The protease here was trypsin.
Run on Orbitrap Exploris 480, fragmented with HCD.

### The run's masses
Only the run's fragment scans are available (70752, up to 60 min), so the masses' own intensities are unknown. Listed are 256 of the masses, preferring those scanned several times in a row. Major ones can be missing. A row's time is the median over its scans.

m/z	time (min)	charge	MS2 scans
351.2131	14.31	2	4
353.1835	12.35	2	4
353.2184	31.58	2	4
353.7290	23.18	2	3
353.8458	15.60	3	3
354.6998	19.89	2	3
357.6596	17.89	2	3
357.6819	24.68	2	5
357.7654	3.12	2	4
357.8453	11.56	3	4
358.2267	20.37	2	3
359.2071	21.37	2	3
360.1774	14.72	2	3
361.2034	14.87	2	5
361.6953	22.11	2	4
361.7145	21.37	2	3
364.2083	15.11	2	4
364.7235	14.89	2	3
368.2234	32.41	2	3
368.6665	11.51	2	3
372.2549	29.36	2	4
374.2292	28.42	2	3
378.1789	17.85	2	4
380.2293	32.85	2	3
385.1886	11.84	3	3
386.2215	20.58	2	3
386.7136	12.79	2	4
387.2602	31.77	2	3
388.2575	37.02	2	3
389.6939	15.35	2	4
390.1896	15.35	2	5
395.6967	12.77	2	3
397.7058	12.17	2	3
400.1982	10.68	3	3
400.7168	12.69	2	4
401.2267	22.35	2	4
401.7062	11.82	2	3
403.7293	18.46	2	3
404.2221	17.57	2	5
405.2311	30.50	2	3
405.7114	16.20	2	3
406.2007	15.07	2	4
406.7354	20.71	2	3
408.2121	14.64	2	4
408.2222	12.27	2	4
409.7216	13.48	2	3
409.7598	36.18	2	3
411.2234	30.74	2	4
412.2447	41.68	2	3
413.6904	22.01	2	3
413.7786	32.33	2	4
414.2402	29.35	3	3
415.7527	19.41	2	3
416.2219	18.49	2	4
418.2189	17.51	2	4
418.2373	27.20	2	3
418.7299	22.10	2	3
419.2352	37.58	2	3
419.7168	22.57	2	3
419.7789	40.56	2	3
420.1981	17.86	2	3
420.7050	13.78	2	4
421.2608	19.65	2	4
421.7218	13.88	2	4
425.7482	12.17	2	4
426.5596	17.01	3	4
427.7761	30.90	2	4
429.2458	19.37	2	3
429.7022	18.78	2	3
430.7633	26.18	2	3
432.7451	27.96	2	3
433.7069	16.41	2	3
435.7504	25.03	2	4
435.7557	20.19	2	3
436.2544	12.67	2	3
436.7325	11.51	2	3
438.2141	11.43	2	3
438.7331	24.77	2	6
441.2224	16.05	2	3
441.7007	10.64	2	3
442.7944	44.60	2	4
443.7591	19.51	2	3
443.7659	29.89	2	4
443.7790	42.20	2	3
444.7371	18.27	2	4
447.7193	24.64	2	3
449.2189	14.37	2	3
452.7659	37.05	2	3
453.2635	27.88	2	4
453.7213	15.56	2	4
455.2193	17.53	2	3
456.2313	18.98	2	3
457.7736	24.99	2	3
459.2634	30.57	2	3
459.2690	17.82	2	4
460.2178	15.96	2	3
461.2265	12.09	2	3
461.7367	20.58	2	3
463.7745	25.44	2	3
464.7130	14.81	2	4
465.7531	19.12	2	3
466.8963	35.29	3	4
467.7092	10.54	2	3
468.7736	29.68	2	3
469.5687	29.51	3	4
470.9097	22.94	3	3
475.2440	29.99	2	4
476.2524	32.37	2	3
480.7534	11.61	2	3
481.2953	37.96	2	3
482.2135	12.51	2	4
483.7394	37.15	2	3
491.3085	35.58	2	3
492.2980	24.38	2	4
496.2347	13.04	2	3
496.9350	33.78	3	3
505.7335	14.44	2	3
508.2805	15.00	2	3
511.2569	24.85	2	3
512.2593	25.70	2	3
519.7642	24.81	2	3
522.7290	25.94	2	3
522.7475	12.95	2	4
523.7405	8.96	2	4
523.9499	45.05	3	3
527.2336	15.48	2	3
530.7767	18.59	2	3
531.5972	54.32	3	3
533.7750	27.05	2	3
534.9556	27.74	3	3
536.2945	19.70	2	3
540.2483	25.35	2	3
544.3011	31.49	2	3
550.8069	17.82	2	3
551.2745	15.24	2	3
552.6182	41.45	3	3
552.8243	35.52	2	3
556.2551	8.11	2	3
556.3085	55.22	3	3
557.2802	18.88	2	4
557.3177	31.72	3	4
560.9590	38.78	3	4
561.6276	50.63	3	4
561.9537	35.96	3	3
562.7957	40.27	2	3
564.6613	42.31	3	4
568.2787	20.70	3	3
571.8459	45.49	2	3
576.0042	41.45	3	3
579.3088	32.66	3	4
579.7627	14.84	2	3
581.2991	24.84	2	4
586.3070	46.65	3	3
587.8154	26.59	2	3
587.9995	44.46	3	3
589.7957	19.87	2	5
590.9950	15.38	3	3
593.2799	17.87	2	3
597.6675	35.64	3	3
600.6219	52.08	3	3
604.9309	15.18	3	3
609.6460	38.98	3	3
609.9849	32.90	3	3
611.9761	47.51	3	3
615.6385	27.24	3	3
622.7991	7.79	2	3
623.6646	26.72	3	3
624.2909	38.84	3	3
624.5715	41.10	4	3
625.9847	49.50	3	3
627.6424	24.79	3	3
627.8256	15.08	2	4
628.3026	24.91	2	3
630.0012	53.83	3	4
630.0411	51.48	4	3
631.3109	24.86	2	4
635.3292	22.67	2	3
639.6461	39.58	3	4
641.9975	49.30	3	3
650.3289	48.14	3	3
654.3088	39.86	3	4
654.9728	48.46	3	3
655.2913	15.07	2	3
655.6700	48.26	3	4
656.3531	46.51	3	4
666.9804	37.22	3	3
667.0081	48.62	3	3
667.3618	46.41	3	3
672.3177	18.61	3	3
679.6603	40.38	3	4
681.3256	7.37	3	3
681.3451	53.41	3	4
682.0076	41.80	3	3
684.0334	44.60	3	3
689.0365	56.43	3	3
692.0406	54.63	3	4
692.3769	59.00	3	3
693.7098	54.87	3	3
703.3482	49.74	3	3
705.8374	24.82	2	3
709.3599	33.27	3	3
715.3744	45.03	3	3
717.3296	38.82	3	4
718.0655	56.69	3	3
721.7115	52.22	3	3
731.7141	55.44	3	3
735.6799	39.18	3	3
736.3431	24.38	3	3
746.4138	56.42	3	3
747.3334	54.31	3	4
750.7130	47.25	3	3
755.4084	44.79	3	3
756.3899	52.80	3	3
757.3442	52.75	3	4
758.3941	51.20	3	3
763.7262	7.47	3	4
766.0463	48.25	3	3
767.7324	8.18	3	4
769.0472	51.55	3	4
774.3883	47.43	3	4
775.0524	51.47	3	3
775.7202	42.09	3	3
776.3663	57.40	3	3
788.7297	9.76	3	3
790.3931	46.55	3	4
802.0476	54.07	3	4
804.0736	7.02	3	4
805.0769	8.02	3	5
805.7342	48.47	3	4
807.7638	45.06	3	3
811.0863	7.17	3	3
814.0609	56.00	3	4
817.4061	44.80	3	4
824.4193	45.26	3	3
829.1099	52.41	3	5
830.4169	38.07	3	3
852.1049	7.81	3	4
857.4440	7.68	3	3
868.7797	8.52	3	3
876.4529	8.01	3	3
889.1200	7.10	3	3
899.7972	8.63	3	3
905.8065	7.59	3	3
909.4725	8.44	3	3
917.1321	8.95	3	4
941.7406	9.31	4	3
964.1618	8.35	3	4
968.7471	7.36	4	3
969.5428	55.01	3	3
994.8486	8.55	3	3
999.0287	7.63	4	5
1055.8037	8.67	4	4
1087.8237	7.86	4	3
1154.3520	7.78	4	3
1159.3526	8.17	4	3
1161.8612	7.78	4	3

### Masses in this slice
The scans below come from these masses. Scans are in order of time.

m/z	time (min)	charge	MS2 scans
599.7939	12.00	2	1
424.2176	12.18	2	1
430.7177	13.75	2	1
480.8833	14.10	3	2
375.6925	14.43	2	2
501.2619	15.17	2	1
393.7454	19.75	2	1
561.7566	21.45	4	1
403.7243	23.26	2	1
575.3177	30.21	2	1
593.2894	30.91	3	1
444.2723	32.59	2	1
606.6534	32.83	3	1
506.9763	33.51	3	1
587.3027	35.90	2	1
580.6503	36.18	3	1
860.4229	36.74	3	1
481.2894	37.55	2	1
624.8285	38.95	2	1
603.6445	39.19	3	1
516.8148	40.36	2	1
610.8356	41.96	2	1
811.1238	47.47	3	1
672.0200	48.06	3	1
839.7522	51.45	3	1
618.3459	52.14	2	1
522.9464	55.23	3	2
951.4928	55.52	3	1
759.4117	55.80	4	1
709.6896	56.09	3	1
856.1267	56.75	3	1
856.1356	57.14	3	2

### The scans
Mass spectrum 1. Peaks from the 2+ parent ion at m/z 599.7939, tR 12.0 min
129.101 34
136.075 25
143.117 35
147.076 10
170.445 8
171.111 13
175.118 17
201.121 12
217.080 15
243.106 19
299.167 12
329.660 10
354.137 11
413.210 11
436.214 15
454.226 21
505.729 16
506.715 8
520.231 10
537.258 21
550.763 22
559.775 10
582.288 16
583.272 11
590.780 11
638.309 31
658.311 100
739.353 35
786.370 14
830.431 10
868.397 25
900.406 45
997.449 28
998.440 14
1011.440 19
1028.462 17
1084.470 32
Proposed peptide: AVQNQPDEAAR (confidence 99%)
Ion assignments: 175.12 -> y1, 658.31 -> y6, 329.66 -> y6 2+, 786.37 -> y7, 900.41 -> y8, 1028.46 -> y9, 171.11 -> b2, 299.17 -> b3, 413.21 -> b4, 638.31 -> b6, 1011.44 -> y9-NH3, 505.73 -> y9-H2O 2+, 143.12 -> a2, 590.78 -> p-H2O 2+, 243.11 -> int. QN

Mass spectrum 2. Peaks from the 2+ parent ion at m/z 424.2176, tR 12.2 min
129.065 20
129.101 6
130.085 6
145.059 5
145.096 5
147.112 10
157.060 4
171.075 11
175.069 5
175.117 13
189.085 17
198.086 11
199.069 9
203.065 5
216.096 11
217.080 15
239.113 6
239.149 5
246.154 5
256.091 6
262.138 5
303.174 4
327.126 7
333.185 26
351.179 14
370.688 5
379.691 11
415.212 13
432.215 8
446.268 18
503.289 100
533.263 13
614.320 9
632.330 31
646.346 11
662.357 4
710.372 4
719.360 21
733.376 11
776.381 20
Proposed peptide: AGSEGLSAR (confidence 99%)
Ion assignments: 175.12 -> y1, 246.15 -> y2, 333.19 -> y3, 446.27 -> y4, 503.29 -> y5, 632.33 -> y6, 719.36 -> y7, 776.38 -> y8, 129.07 -> b2, 216.10 -> b3, 614.32 -> y6-H2O, 351.18 -> y7-H2O 2+, 379.69 -> y8-H2O 2+, 198.09 -> b3-H2O, 327.13 -> b4-H2O, 415.21 -> p-H2O 2+, 145.06 -> int. GS, 189.09 -> int. SE-CO, 199.07 -> int. SE-H2O, 217.08 -> int. SE

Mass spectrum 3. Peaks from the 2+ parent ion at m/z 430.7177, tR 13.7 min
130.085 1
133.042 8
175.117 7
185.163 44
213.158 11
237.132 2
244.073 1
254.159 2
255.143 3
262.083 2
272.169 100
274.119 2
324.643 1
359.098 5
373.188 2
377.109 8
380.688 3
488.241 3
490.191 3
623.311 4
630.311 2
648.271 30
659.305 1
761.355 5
Proposed peptide: VIC(cam)TDPR (confidence 99%)
Ion assignments: 175.12 -> y1, 272.17 -> y2, 488.24 -> y4, 648.27 -> y5, 324.64 -> y5 2+, 761.36 -> y6, 213.16 -> b2, 373.19 -> b3, 254.16 -> y2-H2O, 255.14 -> y2-NH3, 185.16 -> a2, 244.07 -> int. C(cam)T-H2O, 262.08 -> int. C(cam)T, 274.12 -> int. IC(cam), 359.10 -> int. C(cam)TD-H2O, 377.11 -> int. C(cam)TD, 490.19 -> int. IC(cam)TD, 133.04 -> imm C(cam)

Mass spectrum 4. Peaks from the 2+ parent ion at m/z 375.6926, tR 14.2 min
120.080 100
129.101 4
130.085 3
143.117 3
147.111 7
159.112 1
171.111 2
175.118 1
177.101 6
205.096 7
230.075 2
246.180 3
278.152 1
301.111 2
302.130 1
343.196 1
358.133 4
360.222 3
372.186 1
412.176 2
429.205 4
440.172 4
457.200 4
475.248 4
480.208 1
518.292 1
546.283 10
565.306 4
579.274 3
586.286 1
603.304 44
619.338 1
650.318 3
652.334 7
Proposed peptide: FGADNVK (confidence 99%)
Ion assignments: 147.11 -> y1, 246.18 -> y2, 360.22 -> y3, 475.25 -> y4, 546.28 -> y5, 603.30 -> y6, 205.10 -> b2, 129.10 -> y1-H2O, 130.09 -> y1-NH3, 343.20 -> y3-NH3, 177.10 -> a2, 230.08 -> int. DN, 301.11 -> int. ADN, 358.13 -> int. GADN, 120.08 -> imm F

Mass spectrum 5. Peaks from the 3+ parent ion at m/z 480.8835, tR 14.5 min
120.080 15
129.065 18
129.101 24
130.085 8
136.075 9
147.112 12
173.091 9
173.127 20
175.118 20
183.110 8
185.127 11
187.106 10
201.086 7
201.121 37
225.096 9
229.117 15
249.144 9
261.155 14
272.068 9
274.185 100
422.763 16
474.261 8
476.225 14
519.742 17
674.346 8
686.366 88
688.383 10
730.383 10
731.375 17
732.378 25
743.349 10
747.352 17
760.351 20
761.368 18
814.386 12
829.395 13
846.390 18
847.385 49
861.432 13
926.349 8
Proposed peptide: EC(cam)ISHAMDVHGGK (confidence 99%)
Ion assignments: 147.11 -> y1, 261.16 -> y3, 249.14 -> y5 2+, 743.35 -> y7, 814.39 -> y8, 476.23 -> y9 2+, 519.74 -> y10 2+, 129.10 -> y1-H2O, 130.09 -> y1-NH3, 187.11 -> y2-NH3, 272.07 -> b2-H2O, 926.35 -> b8-H2O

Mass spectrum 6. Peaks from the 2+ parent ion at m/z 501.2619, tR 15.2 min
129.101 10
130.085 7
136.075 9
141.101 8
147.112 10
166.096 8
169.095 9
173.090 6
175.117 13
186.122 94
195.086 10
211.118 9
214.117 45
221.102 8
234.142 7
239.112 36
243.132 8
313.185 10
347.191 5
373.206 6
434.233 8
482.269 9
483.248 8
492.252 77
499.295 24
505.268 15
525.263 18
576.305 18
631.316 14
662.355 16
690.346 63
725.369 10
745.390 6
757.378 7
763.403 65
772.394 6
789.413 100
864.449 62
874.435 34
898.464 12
Proposed peptide: HTTYPGGIR (confidence 99%)
Ion assignments: 175.12 -> y1, 499.30 -> y5, 662.36 -> y6, 763.40 -> y7, 864.45 -> y8, 239.11 -> b2, 482.27 -> y5-NH3, 745.39 -> y7-H2O, 221.10 -> b2-H2O, 211.12 -> a2, 492.25 -> p-H2O 2+, 136.08 -> imm Y

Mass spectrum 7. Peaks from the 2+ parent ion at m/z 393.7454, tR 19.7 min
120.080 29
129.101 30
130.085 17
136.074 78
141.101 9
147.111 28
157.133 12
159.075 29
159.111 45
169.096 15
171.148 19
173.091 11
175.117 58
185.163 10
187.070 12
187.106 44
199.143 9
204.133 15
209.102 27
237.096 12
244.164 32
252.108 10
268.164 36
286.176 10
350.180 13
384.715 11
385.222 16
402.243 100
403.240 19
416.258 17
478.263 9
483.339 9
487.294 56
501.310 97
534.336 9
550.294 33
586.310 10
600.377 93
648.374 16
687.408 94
Proposed peptide: VSVVGVAR (confidence 99%)
Ion assignments: 175.12 -> y1, 402.24 -> y4, 501.31 -> y5, 600.38 -> y6, 687.41 -> y7, 187.11 -> b2, 286.18 -> b3, 169.10 -> b2-H2O, 268.16 -> b3-H2O, 159.11 -> a2, 171.15 -> int. VV-CO, 199.14 -> int. VV

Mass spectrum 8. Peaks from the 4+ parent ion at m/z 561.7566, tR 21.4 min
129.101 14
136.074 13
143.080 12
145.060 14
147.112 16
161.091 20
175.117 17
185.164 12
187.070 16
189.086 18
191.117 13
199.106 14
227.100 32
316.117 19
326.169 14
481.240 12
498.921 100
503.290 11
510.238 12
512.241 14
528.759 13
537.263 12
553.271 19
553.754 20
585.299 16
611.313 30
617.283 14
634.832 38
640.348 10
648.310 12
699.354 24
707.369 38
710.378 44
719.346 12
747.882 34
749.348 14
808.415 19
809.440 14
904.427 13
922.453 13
Proposed peptide: AC(cam)HIPEGM(ox)VIGENADEDSKR (confidence 60%); something unlisted (confidence 40%)
Ion assignments: 175.12 -> y1, 749.35 -> y6, 617.28 -> y11 2+, 553.75 -> b10-H2O 2+

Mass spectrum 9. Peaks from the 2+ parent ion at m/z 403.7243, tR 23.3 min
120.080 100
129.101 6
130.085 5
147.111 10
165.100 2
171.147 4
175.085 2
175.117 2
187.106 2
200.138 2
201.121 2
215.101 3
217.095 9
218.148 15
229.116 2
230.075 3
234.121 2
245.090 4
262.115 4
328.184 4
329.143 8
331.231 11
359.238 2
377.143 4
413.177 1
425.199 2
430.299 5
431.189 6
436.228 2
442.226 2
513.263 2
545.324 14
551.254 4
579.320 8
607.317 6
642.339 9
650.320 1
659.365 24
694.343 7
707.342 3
Proposed peptide: FNDVLAK (confidence 99%)
Ion assignments: 147.11 -> y1, 218.15 -> y2, 331.23 -> y3, 430.30 -> y4, 545.32 -> y5, 659.37 -> y6, 262.12 -> b2, 377.14 -> b3, 129.10 -> y1-H2O, 130.09 -> y1-NH3, 200.14 -> y2-H2O, 201.12 -> y2-NH3, 642.34 -> y6-NH3, 245.09 -> b2-NH3, 234.12 -> a2, 187.11 -> int. DV-CO, 215.10 -> int. DV, 230.08 -> int. ND, 328.18 -> int. DVL, 329.14 -> int. NDV, 442.23 -> int. NDVL, 120.08 -> imm F

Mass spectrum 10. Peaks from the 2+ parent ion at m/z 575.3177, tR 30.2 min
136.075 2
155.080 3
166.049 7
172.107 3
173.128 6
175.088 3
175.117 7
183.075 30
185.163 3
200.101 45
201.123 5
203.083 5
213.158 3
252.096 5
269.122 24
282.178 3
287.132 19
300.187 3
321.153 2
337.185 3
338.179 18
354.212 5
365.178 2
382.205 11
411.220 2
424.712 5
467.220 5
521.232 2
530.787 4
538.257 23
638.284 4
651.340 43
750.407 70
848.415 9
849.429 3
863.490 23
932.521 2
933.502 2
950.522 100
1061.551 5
Proposed peptide: AQSIVIAEYR (confidence 99%)
Ion assignments: 175.12 -> y1, 338.18 -> y2, 467.22 -> y3, 538.26 -> y4, 651.34 -> y5, 750.41 -> y6, 863.49 -> y7, 950.52 -> y8, 200.10 -> b2, 287.13 -> b3, 321.15 -> y2-NH3, 521.23 -> y4-NH3, 933.50 -> y8-NH3, 1061.55 -> y9-NH3, 530.79 -> y9-H2O 2+, 183.08 -> b2-NH3, 269.12 -> b3-H2O, 382.21 -> b4-H2O, 172.11 -> a2, 173.13 -> int. SI-CO, 185.16 -> int. IV-CO, 201.12 -> int. SI, 213.16 -> int. IV, 282.18 -> int. SIV-H2O, 300.19 -> int. SIV, 136.08 -> imm Y

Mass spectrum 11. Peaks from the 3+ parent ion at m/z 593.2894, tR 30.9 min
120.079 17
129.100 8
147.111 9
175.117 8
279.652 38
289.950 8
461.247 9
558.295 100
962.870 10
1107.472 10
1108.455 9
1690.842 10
Proposed peptide: SKNEPFESGMLPTGGAR (confidence 90%)
Ion assignments: 175.12 -> y1, 461.25 -> y5, 558.30 -> y6, 279.65 -> y6 2+, 1690.84 -> y16, 1107.47 -> b10, 120.08 -> imm F

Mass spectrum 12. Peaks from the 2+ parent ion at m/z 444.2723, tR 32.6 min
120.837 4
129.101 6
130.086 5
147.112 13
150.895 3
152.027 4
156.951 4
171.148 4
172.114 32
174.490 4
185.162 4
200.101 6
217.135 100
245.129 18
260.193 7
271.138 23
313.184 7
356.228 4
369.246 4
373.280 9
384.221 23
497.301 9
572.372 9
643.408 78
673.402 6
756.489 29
Proposed peptide: MLAQALIK (confidence 99%)
Ion assignments: 147.11 -> y1, 260.19 -> y2, 373.28 -> y3, 572.37 -> y5, 643.41 -> y6, 756.49 -> y7, 245.13 -> b2, 129.10 -> y1-H2O, 130.09 -> y1-NH3, 217.14 -> a2, 200.10 -> int. AQ, 271.14 -> int. AQA, 313.18 -> int. LAQ, 384.22 -> int. LAQA

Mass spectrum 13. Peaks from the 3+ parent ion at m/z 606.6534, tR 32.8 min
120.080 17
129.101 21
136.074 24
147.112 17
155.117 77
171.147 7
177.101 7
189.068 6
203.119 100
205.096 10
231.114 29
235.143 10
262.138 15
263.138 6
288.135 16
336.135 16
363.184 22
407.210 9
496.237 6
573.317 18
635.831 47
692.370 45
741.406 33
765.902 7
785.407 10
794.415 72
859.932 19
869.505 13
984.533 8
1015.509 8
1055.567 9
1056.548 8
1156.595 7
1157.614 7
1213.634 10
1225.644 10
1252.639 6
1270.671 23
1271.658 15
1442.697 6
Proposed peptide: VMGFIGGTADKPAPITDK (confidence 99%)
Ion assignments: 147.11 -> y1, 262.14 -> y2, 363.18 -> y3, 573.32 -> y5, 741.41 -> y7, 869.51 -> y8, 984.53 -> y9, 1055.57 -> y10, 1156.60 -> y11, 1213.63 -> y12, 1270.67 -> y13, 635.83 -> y13 2+, 692.37 -> y14 2+, 765.90 -> y15 2+, 794.42 -> y16 2+, 859.93 -> y17 2+, 231.11 -> b2, 288.14 -> b3, 129.10 -> y1-H2O, 1252.64 -> y13-H2O, 785.41 -> y16-H2O 2+, 203.12 -> a2, 177.10 -> int. GF-CO, 189.07 -> int. MG, 205.10 -> int. GF, 336.14 -> int. MGF, 120.08 -> imm F

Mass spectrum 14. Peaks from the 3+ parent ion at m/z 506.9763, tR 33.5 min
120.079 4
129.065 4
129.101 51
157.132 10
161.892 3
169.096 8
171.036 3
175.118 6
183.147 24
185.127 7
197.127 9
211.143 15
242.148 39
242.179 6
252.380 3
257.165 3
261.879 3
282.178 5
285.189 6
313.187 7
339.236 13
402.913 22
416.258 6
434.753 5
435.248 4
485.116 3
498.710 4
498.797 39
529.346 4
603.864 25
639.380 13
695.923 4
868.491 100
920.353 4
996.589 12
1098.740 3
Proposed peptide: GALAPIKPGNALQLR (confidence 99%)
Ion assignments: 175.12 -> y1, 416.26 -> y3, 529.35 -> y4, 868.49 -> y8, 434.75 -> y8 2+, 996.59 -> y9, 498.80 -> y9 2+, 603.86 -> y11 2+, 639.38 -> y12 2+, 695.92 -> y13 2+, 129.07 -> b2, 242.15 -> b3, 313.19 -> b4, 285.19 -> a4, 157.13 -> int. AL-CO, 169.10 -> int. AP, 183.15 -> int. PI-CO, 185.13 -> int. AL, 211.14 -> int. PI, 282.18 -> int. LAP, 339.24 -> int. PIK

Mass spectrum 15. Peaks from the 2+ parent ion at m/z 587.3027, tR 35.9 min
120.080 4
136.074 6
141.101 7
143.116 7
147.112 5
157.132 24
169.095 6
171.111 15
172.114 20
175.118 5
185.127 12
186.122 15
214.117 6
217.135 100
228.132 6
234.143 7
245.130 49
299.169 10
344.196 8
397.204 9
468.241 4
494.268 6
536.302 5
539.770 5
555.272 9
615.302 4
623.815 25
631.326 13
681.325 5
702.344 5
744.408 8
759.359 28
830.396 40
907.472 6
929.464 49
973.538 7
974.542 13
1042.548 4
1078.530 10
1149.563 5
Proposed peptide: MIVAGFSAYSK (confidence 99%)
Ion assignments: 147.11 -> y1, 234.14 -> y2, 397.20 -> y3, 468.24 -> y4, 555.27 -> y5, 702.34 -> y6, 759.36 -> y7, 830.40 -> y8, 929.46 -> y9, 1042.55 -> y10, 245.13 -> b2, 344.20 -> b3, 217.14 -> a2, 143.12 -> int. VA-CO, 171.11 -> int. VA, 228.13 -> int. VAG, 120.08 -> imm F, 136.07 -> imm Y

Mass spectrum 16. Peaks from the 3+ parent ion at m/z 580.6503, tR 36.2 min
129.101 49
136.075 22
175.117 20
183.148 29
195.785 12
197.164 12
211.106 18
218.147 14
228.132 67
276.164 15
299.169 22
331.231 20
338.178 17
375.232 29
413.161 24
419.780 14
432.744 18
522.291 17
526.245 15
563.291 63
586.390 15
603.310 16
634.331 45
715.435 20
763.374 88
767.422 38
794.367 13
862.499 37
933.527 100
Proposed peptide: LKLPEGEPIEAGMVTR (confidence 98%)
Ion assignments: 175.12 -> y1, 276.16 -> y2, 375.23 -> y3, 563.29 -> y5, 634.33 -> y6, 763.37 -> y7, 767.42 -> b7, 432.74 -> b8 2+, 218.15 -> b4-NH3 2+, 413.16 -> int. PEGE
Probably mixed in: VQAFEGVVIAK (2+, m/z 580.84): 228.13 -> b2, 299.17 -> b3, 331.23 -> y3, 586.39 -> y6, 862.50 -> y8, 933.53 -> y9

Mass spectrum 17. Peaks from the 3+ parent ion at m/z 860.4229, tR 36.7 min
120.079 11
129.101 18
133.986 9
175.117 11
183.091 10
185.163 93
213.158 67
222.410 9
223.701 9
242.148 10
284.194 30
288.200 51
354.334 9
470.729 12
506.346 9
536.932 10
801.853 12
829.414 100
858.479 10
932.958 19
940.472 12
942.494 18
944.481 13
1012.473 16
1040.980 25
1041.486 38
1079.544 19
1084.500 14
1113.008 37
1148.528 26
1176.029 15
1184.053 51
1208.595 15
Proposed peptide: VIAAGSGC(cam)ADDLQLEHLPNNTDIR (confidence 99%)
Ion assignments: 175.12 -> y1, 288.20 -> y2, 829.41 -> y7, 942.49 -> y8, 1079.54 -> y9, 1208.60 -> y10, 1012.47 -> y17 2+, 1040.98 -> y18 2+, 1084.50 -> y19 2+, 1113.01 -> y20 2+, 1148.53 -> y21 2+, 1184.05 -> y22 2+, 213.16 -> b2, 284.19 -> b3, 185.16 -> a2, 242.15 -> int. LQ, 1041.49 -> y18 2+ iso1

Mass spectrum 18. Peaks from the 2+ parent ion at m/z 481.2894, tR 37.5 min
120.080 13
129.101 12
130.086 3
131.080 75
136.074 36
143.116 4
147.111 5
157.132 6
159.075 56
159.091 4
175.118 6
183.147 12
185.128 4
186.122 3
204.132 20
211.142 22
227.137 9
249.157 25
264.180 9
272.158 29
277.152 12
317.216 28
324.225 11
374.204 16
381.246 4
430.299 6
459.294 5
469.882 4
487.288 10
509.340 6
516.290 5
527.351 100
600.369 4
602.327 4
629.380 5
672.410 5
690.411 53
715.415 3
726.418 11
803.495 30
Proposed peptide: SALYPLIGK (confidence 99%)
Ion assignments: 147.11 -> y1, 204.13 -> y2, 317.22 -> y3, 430.30 -> y4, 527.35 -> y5, 264.18 -> y5 2+, 690.41 -> y6, 803.50 -> y7, 159.08 -> b2, 272.16 -> b3, 129.10 -> y1-H2O, 130.09 -> y1-NH3, 186.12 -> y2-H2O, 131.08 -> a2, 157.13 -> int. AL-CO, 183.15 -> int. PL-CO, 185.13 -> int. AL, 211.14 -> int. PL, 249.16 -> int. LY-CO, 277.15 -> int. LY, 324.23 -> int. PLI, 374.20 -> int. LYP, 381.25 -> int. PLIG, 487.29 -> int. LYPL, 136.07 -> imm Y

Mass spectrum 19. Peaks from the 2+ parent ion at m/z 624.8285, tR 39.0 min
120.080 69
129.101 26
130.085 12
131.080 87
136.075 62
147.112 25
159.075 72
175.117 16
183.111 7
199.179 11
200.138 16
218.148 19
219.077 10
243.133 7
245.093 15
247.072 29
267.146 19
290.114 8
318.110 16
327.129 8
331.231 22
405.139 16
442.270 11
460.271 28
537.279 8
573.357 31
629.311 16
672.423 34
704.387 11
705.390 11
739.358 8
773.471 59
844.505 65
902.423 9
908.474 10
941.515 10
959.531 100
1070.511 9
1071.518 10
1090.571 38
Proposed peptide: SAMDATVLEIAK (confidence 99%)
Ion assignments: 147.11 -> y1, 218.15 -> y2, 331.23 -> y3, 460.27 -> y4, 573.36 -> y5, 672.42 -> y6, 773.47 -> y7, 844.51 -> y8, 959.53 -> y9, 1090.57 -> y10, 159.08 -> b2, 290.11 -> b3, 405.14 -> b4, 129.10 -> y1-H2O, 130.09 -> y1-NH3, 200.14 -> y2-H2O, 941.52 -> y9-H2O, 537.28 -> y10-NH3 2+, 131.08 -> a2, 219.08 -> int. MD-CO, 243.13 -> int. LE, 247.07 -> int. MD, 318.11 -> int. AMD

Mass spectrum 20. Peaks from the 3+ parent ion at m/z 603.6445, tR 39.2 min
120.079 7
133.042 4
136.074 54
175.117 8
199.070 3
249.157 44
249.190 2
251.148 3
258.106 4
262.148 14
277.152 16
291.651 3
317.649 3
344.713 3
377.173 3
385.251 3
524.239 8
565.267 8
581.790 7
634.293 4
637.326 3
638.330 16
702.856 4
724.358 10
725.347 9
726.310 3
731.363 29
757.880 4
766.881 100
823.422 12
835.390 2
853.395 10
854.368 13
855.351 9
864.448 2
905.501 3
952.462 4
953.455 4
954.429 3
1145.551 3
Proposed peptide: YLAGELSEEEFRPLR (confidence 99%)
Ion assignments: 175.12 -> y1, 385.25 -> y3, 344.71 -> y5 2+, 581.79 -> y9 2+, 638.33 -> y10 2+, 702.86 -> y11 2+, 731.36 -> y12 2+, 766.88 -> y13 2+, 823.42 -> y14 2+, 277.15 -> b2, 1145.55 -> y9-NH3, 757.88 -> y13-H2O 2+, 249.16 -> a2, 258.11 -> int. AGE, 120.08 -> imm F, 136.07 -> imm Y

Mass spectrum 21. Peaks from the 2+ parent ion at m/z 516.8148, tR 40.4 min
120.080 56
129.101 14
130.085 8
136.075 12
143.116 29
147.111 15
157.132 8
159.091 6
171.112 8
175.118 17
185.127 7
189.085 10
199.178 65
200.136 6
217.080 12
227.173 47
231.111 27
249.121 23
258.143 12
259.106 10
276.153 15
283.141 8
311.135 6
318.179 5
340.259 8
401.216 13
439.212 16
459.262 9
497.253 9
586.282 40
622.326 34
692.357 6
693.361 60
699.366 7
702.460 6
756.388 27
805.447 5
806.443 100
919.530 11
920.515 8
Proposed peptide: LLLAYNLGR (confidence 95%)
Ion assignments: 175.12 -> y1, 459.26 -> y4, 622.33 -> y5, 693.36 -> y6, 806.44 -> y7, 919.53 -> y8, 227.17 -> b2, 340.26 -> b3, 199.18 -> a2, 143.12 -> int. LG-CO, 157.13 -> int. LA-CO, 171.11 -> int. LG, 185.13 -> int. LA, 136.08 -> imm Y
Probably mixed in: EFGIFYEK (2+, m/z 516.76): 147.11 -> y1, 276.15 -> y2, 439.21 -> y3, 586.28 -> y4, 699.37 -> y5, 756.39 -> y6

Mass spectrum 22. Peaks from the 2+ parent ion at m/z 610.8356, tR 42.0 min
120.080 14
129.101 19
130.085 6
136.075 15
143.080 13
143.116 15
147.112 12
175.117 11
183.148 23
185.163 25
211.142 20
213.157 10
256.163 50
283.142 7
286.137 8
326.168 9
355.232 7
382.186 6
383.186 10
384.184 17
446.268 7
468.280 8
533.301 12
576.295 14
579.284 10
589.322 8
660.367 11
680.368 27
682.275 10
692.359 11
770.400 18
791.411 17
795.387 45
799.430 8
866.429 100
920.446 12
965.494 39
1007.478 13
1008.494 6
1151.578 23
Proposed peptide: AALVADFSGLTR (confidence 99%)
Ion assignments: 175.12 -> y1, 446.27 -> y4, 533.30 -> y5, 680.37 -> y6, 795.39 -> y7, 866.43 -> y8, 965.49 -> y9, 143.08 -> b2, 256.16 -> b3, 355.23 -> b4, 185.16 -> int. LV-CO, 213.16 -> int. LV, 286.14 -> int. VAD, 120.08 -> imm F

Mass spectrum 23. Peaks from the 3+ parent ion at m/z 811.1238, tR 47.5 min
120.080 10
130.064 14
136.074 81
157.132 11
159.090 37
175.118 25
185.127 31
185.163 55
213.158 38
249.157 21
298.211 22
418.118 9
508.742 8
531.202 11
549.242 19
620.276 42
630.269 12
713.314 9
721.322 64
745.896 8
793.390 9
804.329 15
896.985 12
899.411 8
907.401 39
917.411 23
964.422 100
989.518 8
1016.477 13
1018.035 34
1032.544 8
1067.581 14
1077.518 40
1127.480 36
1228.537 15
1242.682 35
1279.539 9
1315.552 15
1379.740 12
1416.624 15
Proposed peptide: LALVGNAAQTLHPIAGQGFNLGLR (confidence 90%)
Ion assignments: 175.12 -> y1, 1032.54 -> y10, 1242.68 -> y12, 1379.74 -> y13, 896.99 -> y17 2+, 989.52 -> y19 2+, 1018.04 -> y20 2+, 1067.58 -> y21 2+, 185.13 -> b2, 298.21 -> b3, 157.13 -> a2, 120.08 -> imm F
Probably mixed in: LVSSPC(cam)C(cam)IVTSTYGWTANMER (3+, m/z 811.37): 213.16 -> b2, 549.24 -> y4, 620.28 -> y5, 721.32 -> y6, 804.33 -> b7, 907.40 -> y7, 917.41 -> b8, 964.42 -> y8, 1016.48 -> b9, 1127.48 -> y9, 1228.54 -> y10, 1315.55 -> y11

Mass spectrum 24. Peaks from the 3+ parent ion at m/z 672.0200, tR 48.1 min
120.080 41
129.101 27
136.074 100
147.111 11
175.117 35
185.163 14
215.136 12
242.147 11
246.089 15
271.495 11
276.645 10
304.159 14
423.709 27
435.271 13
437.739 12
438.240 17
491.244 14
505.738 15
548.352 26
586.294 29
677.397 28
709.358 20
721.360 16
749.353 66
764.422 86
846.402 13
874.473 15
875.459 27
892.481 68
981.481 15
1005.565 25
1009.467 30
Proposed peptide: YTHALYPYLQSELFIR (confidence 99%)
Ion assignments: 175.12 -> y1, 435.27 -> y3, 548.35 -> y4, 677.40 -> y5, 764.42 -> y6, 892.48 -> y7, 1005.57 -> y8, 875.46 -> y14 2+, 586.29 -> b5, 749.35 -> b6, 846.40 -> b7, 423.71 -> b7 2+, 1009.47 -> b8, 874.47 -> y7-H2O, 437.74 -> y7-H2O 2+, 438.24 -> y7-NH3 2+, 721.36 -> a6, 981.48 -> a8, 242.15 -> int. LQ, 120.08 -> imm F, 136.07 -> imm Y

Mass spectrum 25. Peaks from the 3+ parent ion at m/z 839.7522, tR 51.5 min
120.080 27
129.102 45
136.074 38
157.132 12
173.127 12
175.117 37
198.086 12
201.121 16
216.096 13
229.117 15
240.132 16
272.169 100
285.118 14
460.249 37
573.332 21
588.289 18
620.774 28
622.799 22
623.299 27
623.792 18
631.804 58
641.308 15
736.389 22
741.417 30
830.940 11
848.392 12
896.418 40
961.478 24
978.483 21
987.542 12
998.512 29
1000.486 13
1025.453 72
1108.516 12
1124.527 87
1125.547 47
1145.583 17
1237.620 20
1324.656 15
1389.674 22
Proposed peptide: QAADLHASALSQSIVEC(cam)YLGLDR (confidence 90%)
Ion assignments: 175.12 -> y1, 460.25 -> y4, 573.33 -> y5, 736.39 -> y6, 896.42 -> y7, 1025.45 -> y8, 1124.53 -> y9, 1237.62 -> y10, 1324.66 -> y11, 978.48 -> b10, 848.39 -> b9-NH3, 961.48 -> b10-NH3, 588.29 -> b12-H2O 2+, 631.80 -> b13-H2O 2+, 173.13 -> int. LS-CO, 198.09 -> int. SQ-H2O, 201.12 -> int. LS, 216.10 -> int. SQ, 229.12 -> int. DL, 136.07 -> imm Y

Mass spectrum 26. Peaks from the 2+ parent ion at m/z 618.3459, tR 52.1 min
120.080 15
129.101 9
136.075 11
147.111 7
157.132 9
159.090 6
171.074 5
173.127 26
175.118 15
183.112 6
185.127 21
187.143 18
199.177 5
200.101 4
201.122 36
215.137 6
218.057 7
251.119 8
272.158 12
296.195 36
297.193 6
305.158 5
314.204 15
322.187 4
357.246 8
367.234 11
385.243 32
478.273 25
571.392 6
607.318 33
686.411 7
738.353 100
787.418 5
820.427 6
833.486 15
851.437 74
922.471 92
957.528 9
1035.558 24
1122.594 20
Proposed peptide: LSIAIMEGVFR (confidence 99%)
Ion assignments: 175.12 -> y1, 322.19 -> y2, 478.27 -> y4, 607.32 -> y5, 738.35 -> y6, 851.44 -> y7, 922.47 -> y8, 1035.56 -> y9, 1122.59 -> y10, 201.12 -> b2, 314.20 -> b3, 385.24 -> b4, 305.16 -> y2-NH3, 183.11 -> b2-H2O, 296.20 -> b3-H2O, 367.23 -> b4-H2O, 173.13 -> a2, 357.25 -> a4, 157.13 -> int. IA-CO, 185.13 -> int. IA, 272.16 -> int. SIA, 120.08 -> imm F

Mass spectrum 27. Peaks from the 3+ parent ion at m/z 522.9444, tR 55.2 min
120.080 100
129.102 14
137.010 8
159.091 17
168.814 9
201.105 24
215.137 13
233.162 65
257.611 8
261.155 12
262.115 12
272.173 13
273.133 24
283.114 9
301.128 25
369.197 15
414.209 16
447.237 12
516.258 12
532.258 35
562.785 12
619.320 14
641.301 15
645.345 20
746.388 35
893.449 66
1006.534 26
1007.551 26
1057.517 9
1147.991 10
Proposed peptide: LFNWLFTIYHGR (confidence 99%)
Ion assignments: 369.20 -> y3, 532.26 -> y4, 645.35 -> y5, 746.39 -> y6, 893.45 -> y7, 447.24 -> y7 2+, 1006.53 -> y8, 261.16 -> b2, 233.16 -> a2, 215.14 -> int. TI, 262.12 -> int. FN, 273.13 -> int. NW-CO, 301.13 -> int. NW, 414.21 -> int. NWL, 120.08 -> imm F, 159.09 -> imm W

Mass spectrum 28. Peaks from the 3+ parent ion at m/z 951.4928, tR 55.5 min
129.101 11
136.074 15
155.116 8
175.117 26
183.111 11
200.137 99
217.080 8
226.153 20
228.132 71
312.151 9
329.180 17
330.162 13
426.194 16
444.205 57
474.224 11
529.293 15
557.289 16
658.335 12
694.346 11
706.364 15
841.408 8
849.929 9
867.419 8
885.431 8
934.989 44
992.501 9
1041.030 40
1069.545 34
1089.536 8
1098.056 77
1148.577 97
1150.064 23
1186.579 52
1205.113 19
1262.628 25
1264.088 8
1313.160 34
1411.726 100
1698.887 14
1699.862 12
Proposed peptide: NLTDITGGPN(deam)GISSIPKPTFFGLSFDR (confidence 98%)
Ion assignments: 175.12 -> y1, 694.35 -> y6, 841.41 -> y7, 1089.54 -> y9, 1186.58 -> y10, 1411.73 -> y12, 706.36 -> y12 2+, 1698.89 -> y15, 849.93 -> y15 2+, 934.99 -> y17 2+, 992.50 -> y18 2+, 1041.03 -> y19 2+, 1069.55 -> y20 2+, 1098.06 -> y21 2+, 1148.58 -> y22 2+, 1205.11 -> y23 2+, 1262.63 -> y24 2+, 1313.16 -> y25 2+, 228.13 -> b2, 329.18 -> b3, 444.21 -> b4, 557.29 -> b5, 658.34 -> b6, 312.15 -> b3-NH3, 426.19 -> b4-H2O, 200.14 -> a2, 529.29 -> a5, 217.08 -> int. TD, 226.15 -> int. PK, 330.16 -> int. LTD

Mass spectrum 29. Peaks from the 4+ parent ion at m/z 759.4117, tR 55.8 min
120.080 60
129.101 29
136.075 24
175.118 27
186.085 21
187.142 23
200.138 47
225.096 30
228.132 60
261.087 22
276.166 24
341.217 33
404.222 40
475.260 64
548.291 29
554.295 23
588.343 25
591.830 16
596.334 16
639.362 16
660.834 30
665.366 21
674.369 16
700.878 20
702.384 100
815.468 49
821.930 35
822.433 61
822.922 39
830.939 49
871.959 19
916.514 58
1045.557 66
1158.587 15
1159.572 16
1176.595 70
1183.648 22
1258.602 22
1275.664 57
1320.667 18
Proposed peptide: QVLPVLVHGDAAFAGQGVVMETLNLAQTR (confidence 99%)
Ion assignments: 175.12 -> y1, 276.17 -> y2, 404.22 -> y3, 475.26 -> y4, 588.34 -> y5, 702.38 -> y6, 815.47 -> y7, 916.51 -> y8, 1045.56 -> y9, 1176.60 -> y10, 1275.66 -> y11, 228.13 -> b2, 341.22 -> b3, 674.37 -> b13 2+, 830.94 -> b17 2+, 1158.59 -> y10-H2O, 1159.57 -> y10-NH3, 1183.65 -> b12-NH3, 591.83 -> b12-H2O 2+, 665.37 -> b13-H2O 2+, 700.88 -> b14-H2O 2+, 821.93 -> b17-H2O 2+, 871.96 -> b18-NH3 2+, 200.14 -> a2, 186.09 -> int. GQ, 261.09 -> int. ME, 120.08 -> imm F, 822.43 -> b17-H2O 2+ iso1

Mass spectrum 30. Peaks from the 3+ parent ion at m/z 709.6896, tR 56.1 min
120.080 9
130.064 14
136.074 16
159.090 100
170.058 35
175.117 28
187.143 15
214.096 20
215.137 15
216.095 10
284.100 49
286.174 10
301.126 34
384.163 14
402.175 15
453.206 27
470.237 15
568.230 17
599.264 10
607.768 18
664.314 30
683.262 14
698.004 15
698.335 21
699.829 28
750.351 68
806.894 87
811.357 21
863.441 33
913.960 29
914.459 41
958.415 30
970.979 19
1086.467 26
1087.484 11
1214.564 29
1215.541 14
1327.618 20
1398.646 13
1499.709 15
Proposed peptide: WNTLLTALQQFKDDYDR (confidence 99%)
Ion assignments: 175.12 -> y1, 453.21 -> y3, 568.23 -> y4, 683.26 -> y5, 811.36 -> y6, 958.42 -> y7, 1086.47 -> y8, 607.77 -> y9 2+, 1327.62 -> y10, 664.31 -> y10 2+, 1398.65 -> y11, 699.83 -> y11 2+, 1499.71 -> y12, 750.35 -> y12 2+, 806.89 -> y13 2+, 863.44 -> y14 2+, 913.96 -> y15 2+, 970.98 -> y16 2+, 301.13 -> b2, 402.18 -> b3, 599.26 -> y9-NH3 2+, 284.10 -> b2-NH3, 384.16 -> b3-H2O, 187.14 -> int. TL-CO, 215.14 -> int. TL, 216.10 -> int. NT, 286.17 -> int. LTA, 120.08 -> imm F, 136.07 -> imm Y, 159.09 -> imm W, 914.46 -> y15 2+ iso1

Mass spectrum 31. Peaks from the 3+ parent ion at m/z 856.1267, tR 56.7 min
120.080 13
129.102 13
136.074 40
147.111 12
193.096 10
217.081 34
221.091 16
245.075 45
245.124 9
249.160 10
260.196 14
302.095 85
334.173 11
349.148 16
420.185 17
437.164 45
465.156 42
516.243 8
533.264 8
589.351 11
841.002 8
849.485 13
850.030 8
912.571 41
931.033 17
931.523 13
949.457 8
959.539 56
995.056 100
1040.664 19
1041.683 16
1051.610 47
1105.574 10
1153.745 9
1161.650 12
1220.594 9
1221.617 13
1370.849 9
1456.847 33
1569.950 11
Proposed peptide: DEGYIAGYQISSEIKPLLSIELK (confidence 99%)
Ion assignments: 147.11 -> y1, 260.20 -> y2, 589.35 -> y5, 912.57 -> y8, 1040.66 -> y9, 1153.75 -> y10, 1456.85 -> y13, 1569.95 -> y14, 849.49 -> y15 2+, 931.03 -> y16 2+, 959.54 -> y17 2+, 995.06 -> y18 2+, 1051.61 -> y19 2+, 1161.65 -> y21 2+, 245.08 -> b2, 302.10 -> b3, 465.16 -> b4, 129.10 -> y1-H2O, 217.08 -> a2, 437.16 -> a4, 193.10 -> int. GY-CO, 221.09 -> int. GY, 334.17 -> int. GYI, 349.15 -> int. GYQ, 420.19 -> int. AGYQ, 136.07 -> imm Y

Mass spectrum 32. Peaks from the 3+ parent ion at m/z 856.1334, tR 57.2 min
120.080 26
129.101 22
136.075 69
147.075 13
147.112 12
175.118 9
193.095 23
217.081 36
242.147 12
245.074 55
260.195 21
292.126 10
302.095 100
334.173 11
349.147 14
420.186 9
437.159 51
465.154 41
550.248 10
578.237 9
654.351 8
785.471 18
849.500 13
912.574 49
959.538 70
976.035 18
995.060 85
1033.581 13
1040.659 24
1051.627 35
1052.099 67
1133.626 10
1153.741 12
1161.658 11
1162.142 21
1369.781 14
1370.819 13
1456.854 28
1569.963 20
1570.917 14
Same precursor as scan 31 and at about the same time. Recurring here: scan 31's y9, y10, y13, y14, y15 2+, y17 2+, y18 2+ and y21 2+.
Proposed peptide: DEGYIAGYQISSEIKPLLSIELK (confidence 90%)
Ion assignments: 147.11 -> y1, 260.20 -> y2, 912.57 -> y8, 1040.66 -> y9, 1153.74 -> y10, 1456.85 -> y13, 1569.96 -> y14, 785.47 -> y14 2+, 849.50 -> y15 2+, 959.54 -> y17 2+, 995.06 -> y18 2+, 1161.66 -> y21 2+, 245.07 -> b2, 302.10 -> b3, 465.15 -> b4, 578.24 -> b5, 129.10 -> y1-H2O, 217.08 -> a2, 550.25 -> a5, 242.15 -> int. QI, 292.13 -> int. YQ, 334.17 -> int. GYI, 349.15 -> int. GYQ, 420.19 -> int. AGYQ, 136.08 -> imm Y

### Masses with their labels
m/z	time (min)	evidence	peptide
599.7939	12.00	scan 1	AVQNQPDEAAR
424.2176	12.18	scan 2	AGSEGLSAR
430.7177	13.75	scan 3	VIC(cam)TDPR
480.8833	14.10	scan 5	EC(cam)ISHAMDVHGGK
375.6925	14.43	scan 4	FGADNVK
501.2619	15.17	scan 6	HTTYPGGIR
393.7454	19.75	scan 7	VSVVGVAR
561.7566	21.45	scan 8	AC(cam)HIPEGM(ox)VIGENADEDSKR (uncertain)
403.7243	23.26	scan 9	FNDVLAK
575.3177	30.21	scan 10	AQSIVIAEYR
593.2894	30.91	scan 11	SKNEPFESGMLPTGGAR
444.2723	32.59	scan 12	MLAQALIK
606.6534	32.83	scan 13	VMGFIGGTADKPAPITDK
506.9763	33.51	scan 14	GALAPIKPGNALQLR
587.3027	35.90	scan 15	MIVAGFSAYSK
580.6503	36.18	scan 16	LKLPEGEPIEAGMVTR
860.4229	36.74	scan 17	VIAAGSGC(cam)ADDLQLEHLPNNTDIR
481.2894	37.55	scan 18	SALYPLIGK
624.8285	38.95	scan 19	SAMDATVLEIAK
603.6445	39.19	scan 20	YLAGELSEEEFRPLR
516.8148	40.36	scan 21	LLLAYNLGR
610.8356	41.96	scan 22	AALVADFSGLTR
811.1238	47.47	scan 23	LALVGNAAQTLHPIAGQGFNLGLR
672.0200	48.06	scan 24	YTHALYPYLQSELFIR
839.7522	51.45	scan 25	QAADLHASALSQSIVEC(cam)YLGLDR
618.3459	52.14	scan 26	LSIAIMEGVFR
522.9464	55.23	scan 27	LFNWLFTIYHGR
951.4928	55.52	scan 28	NLTDITGGPN(deam)GISSIPKPTFFGLSFDR
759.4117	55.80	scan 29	QVLPVLVHGDAAFAGQGVVMETLNLAQTR
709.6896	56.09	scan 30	WNTLLTALQQFKDDYDR
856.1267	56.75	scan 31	DEGYIAGYQISSEIKPLLSIELK
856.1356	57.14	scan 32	DEGYIAGYQISSEIKPLLSIELK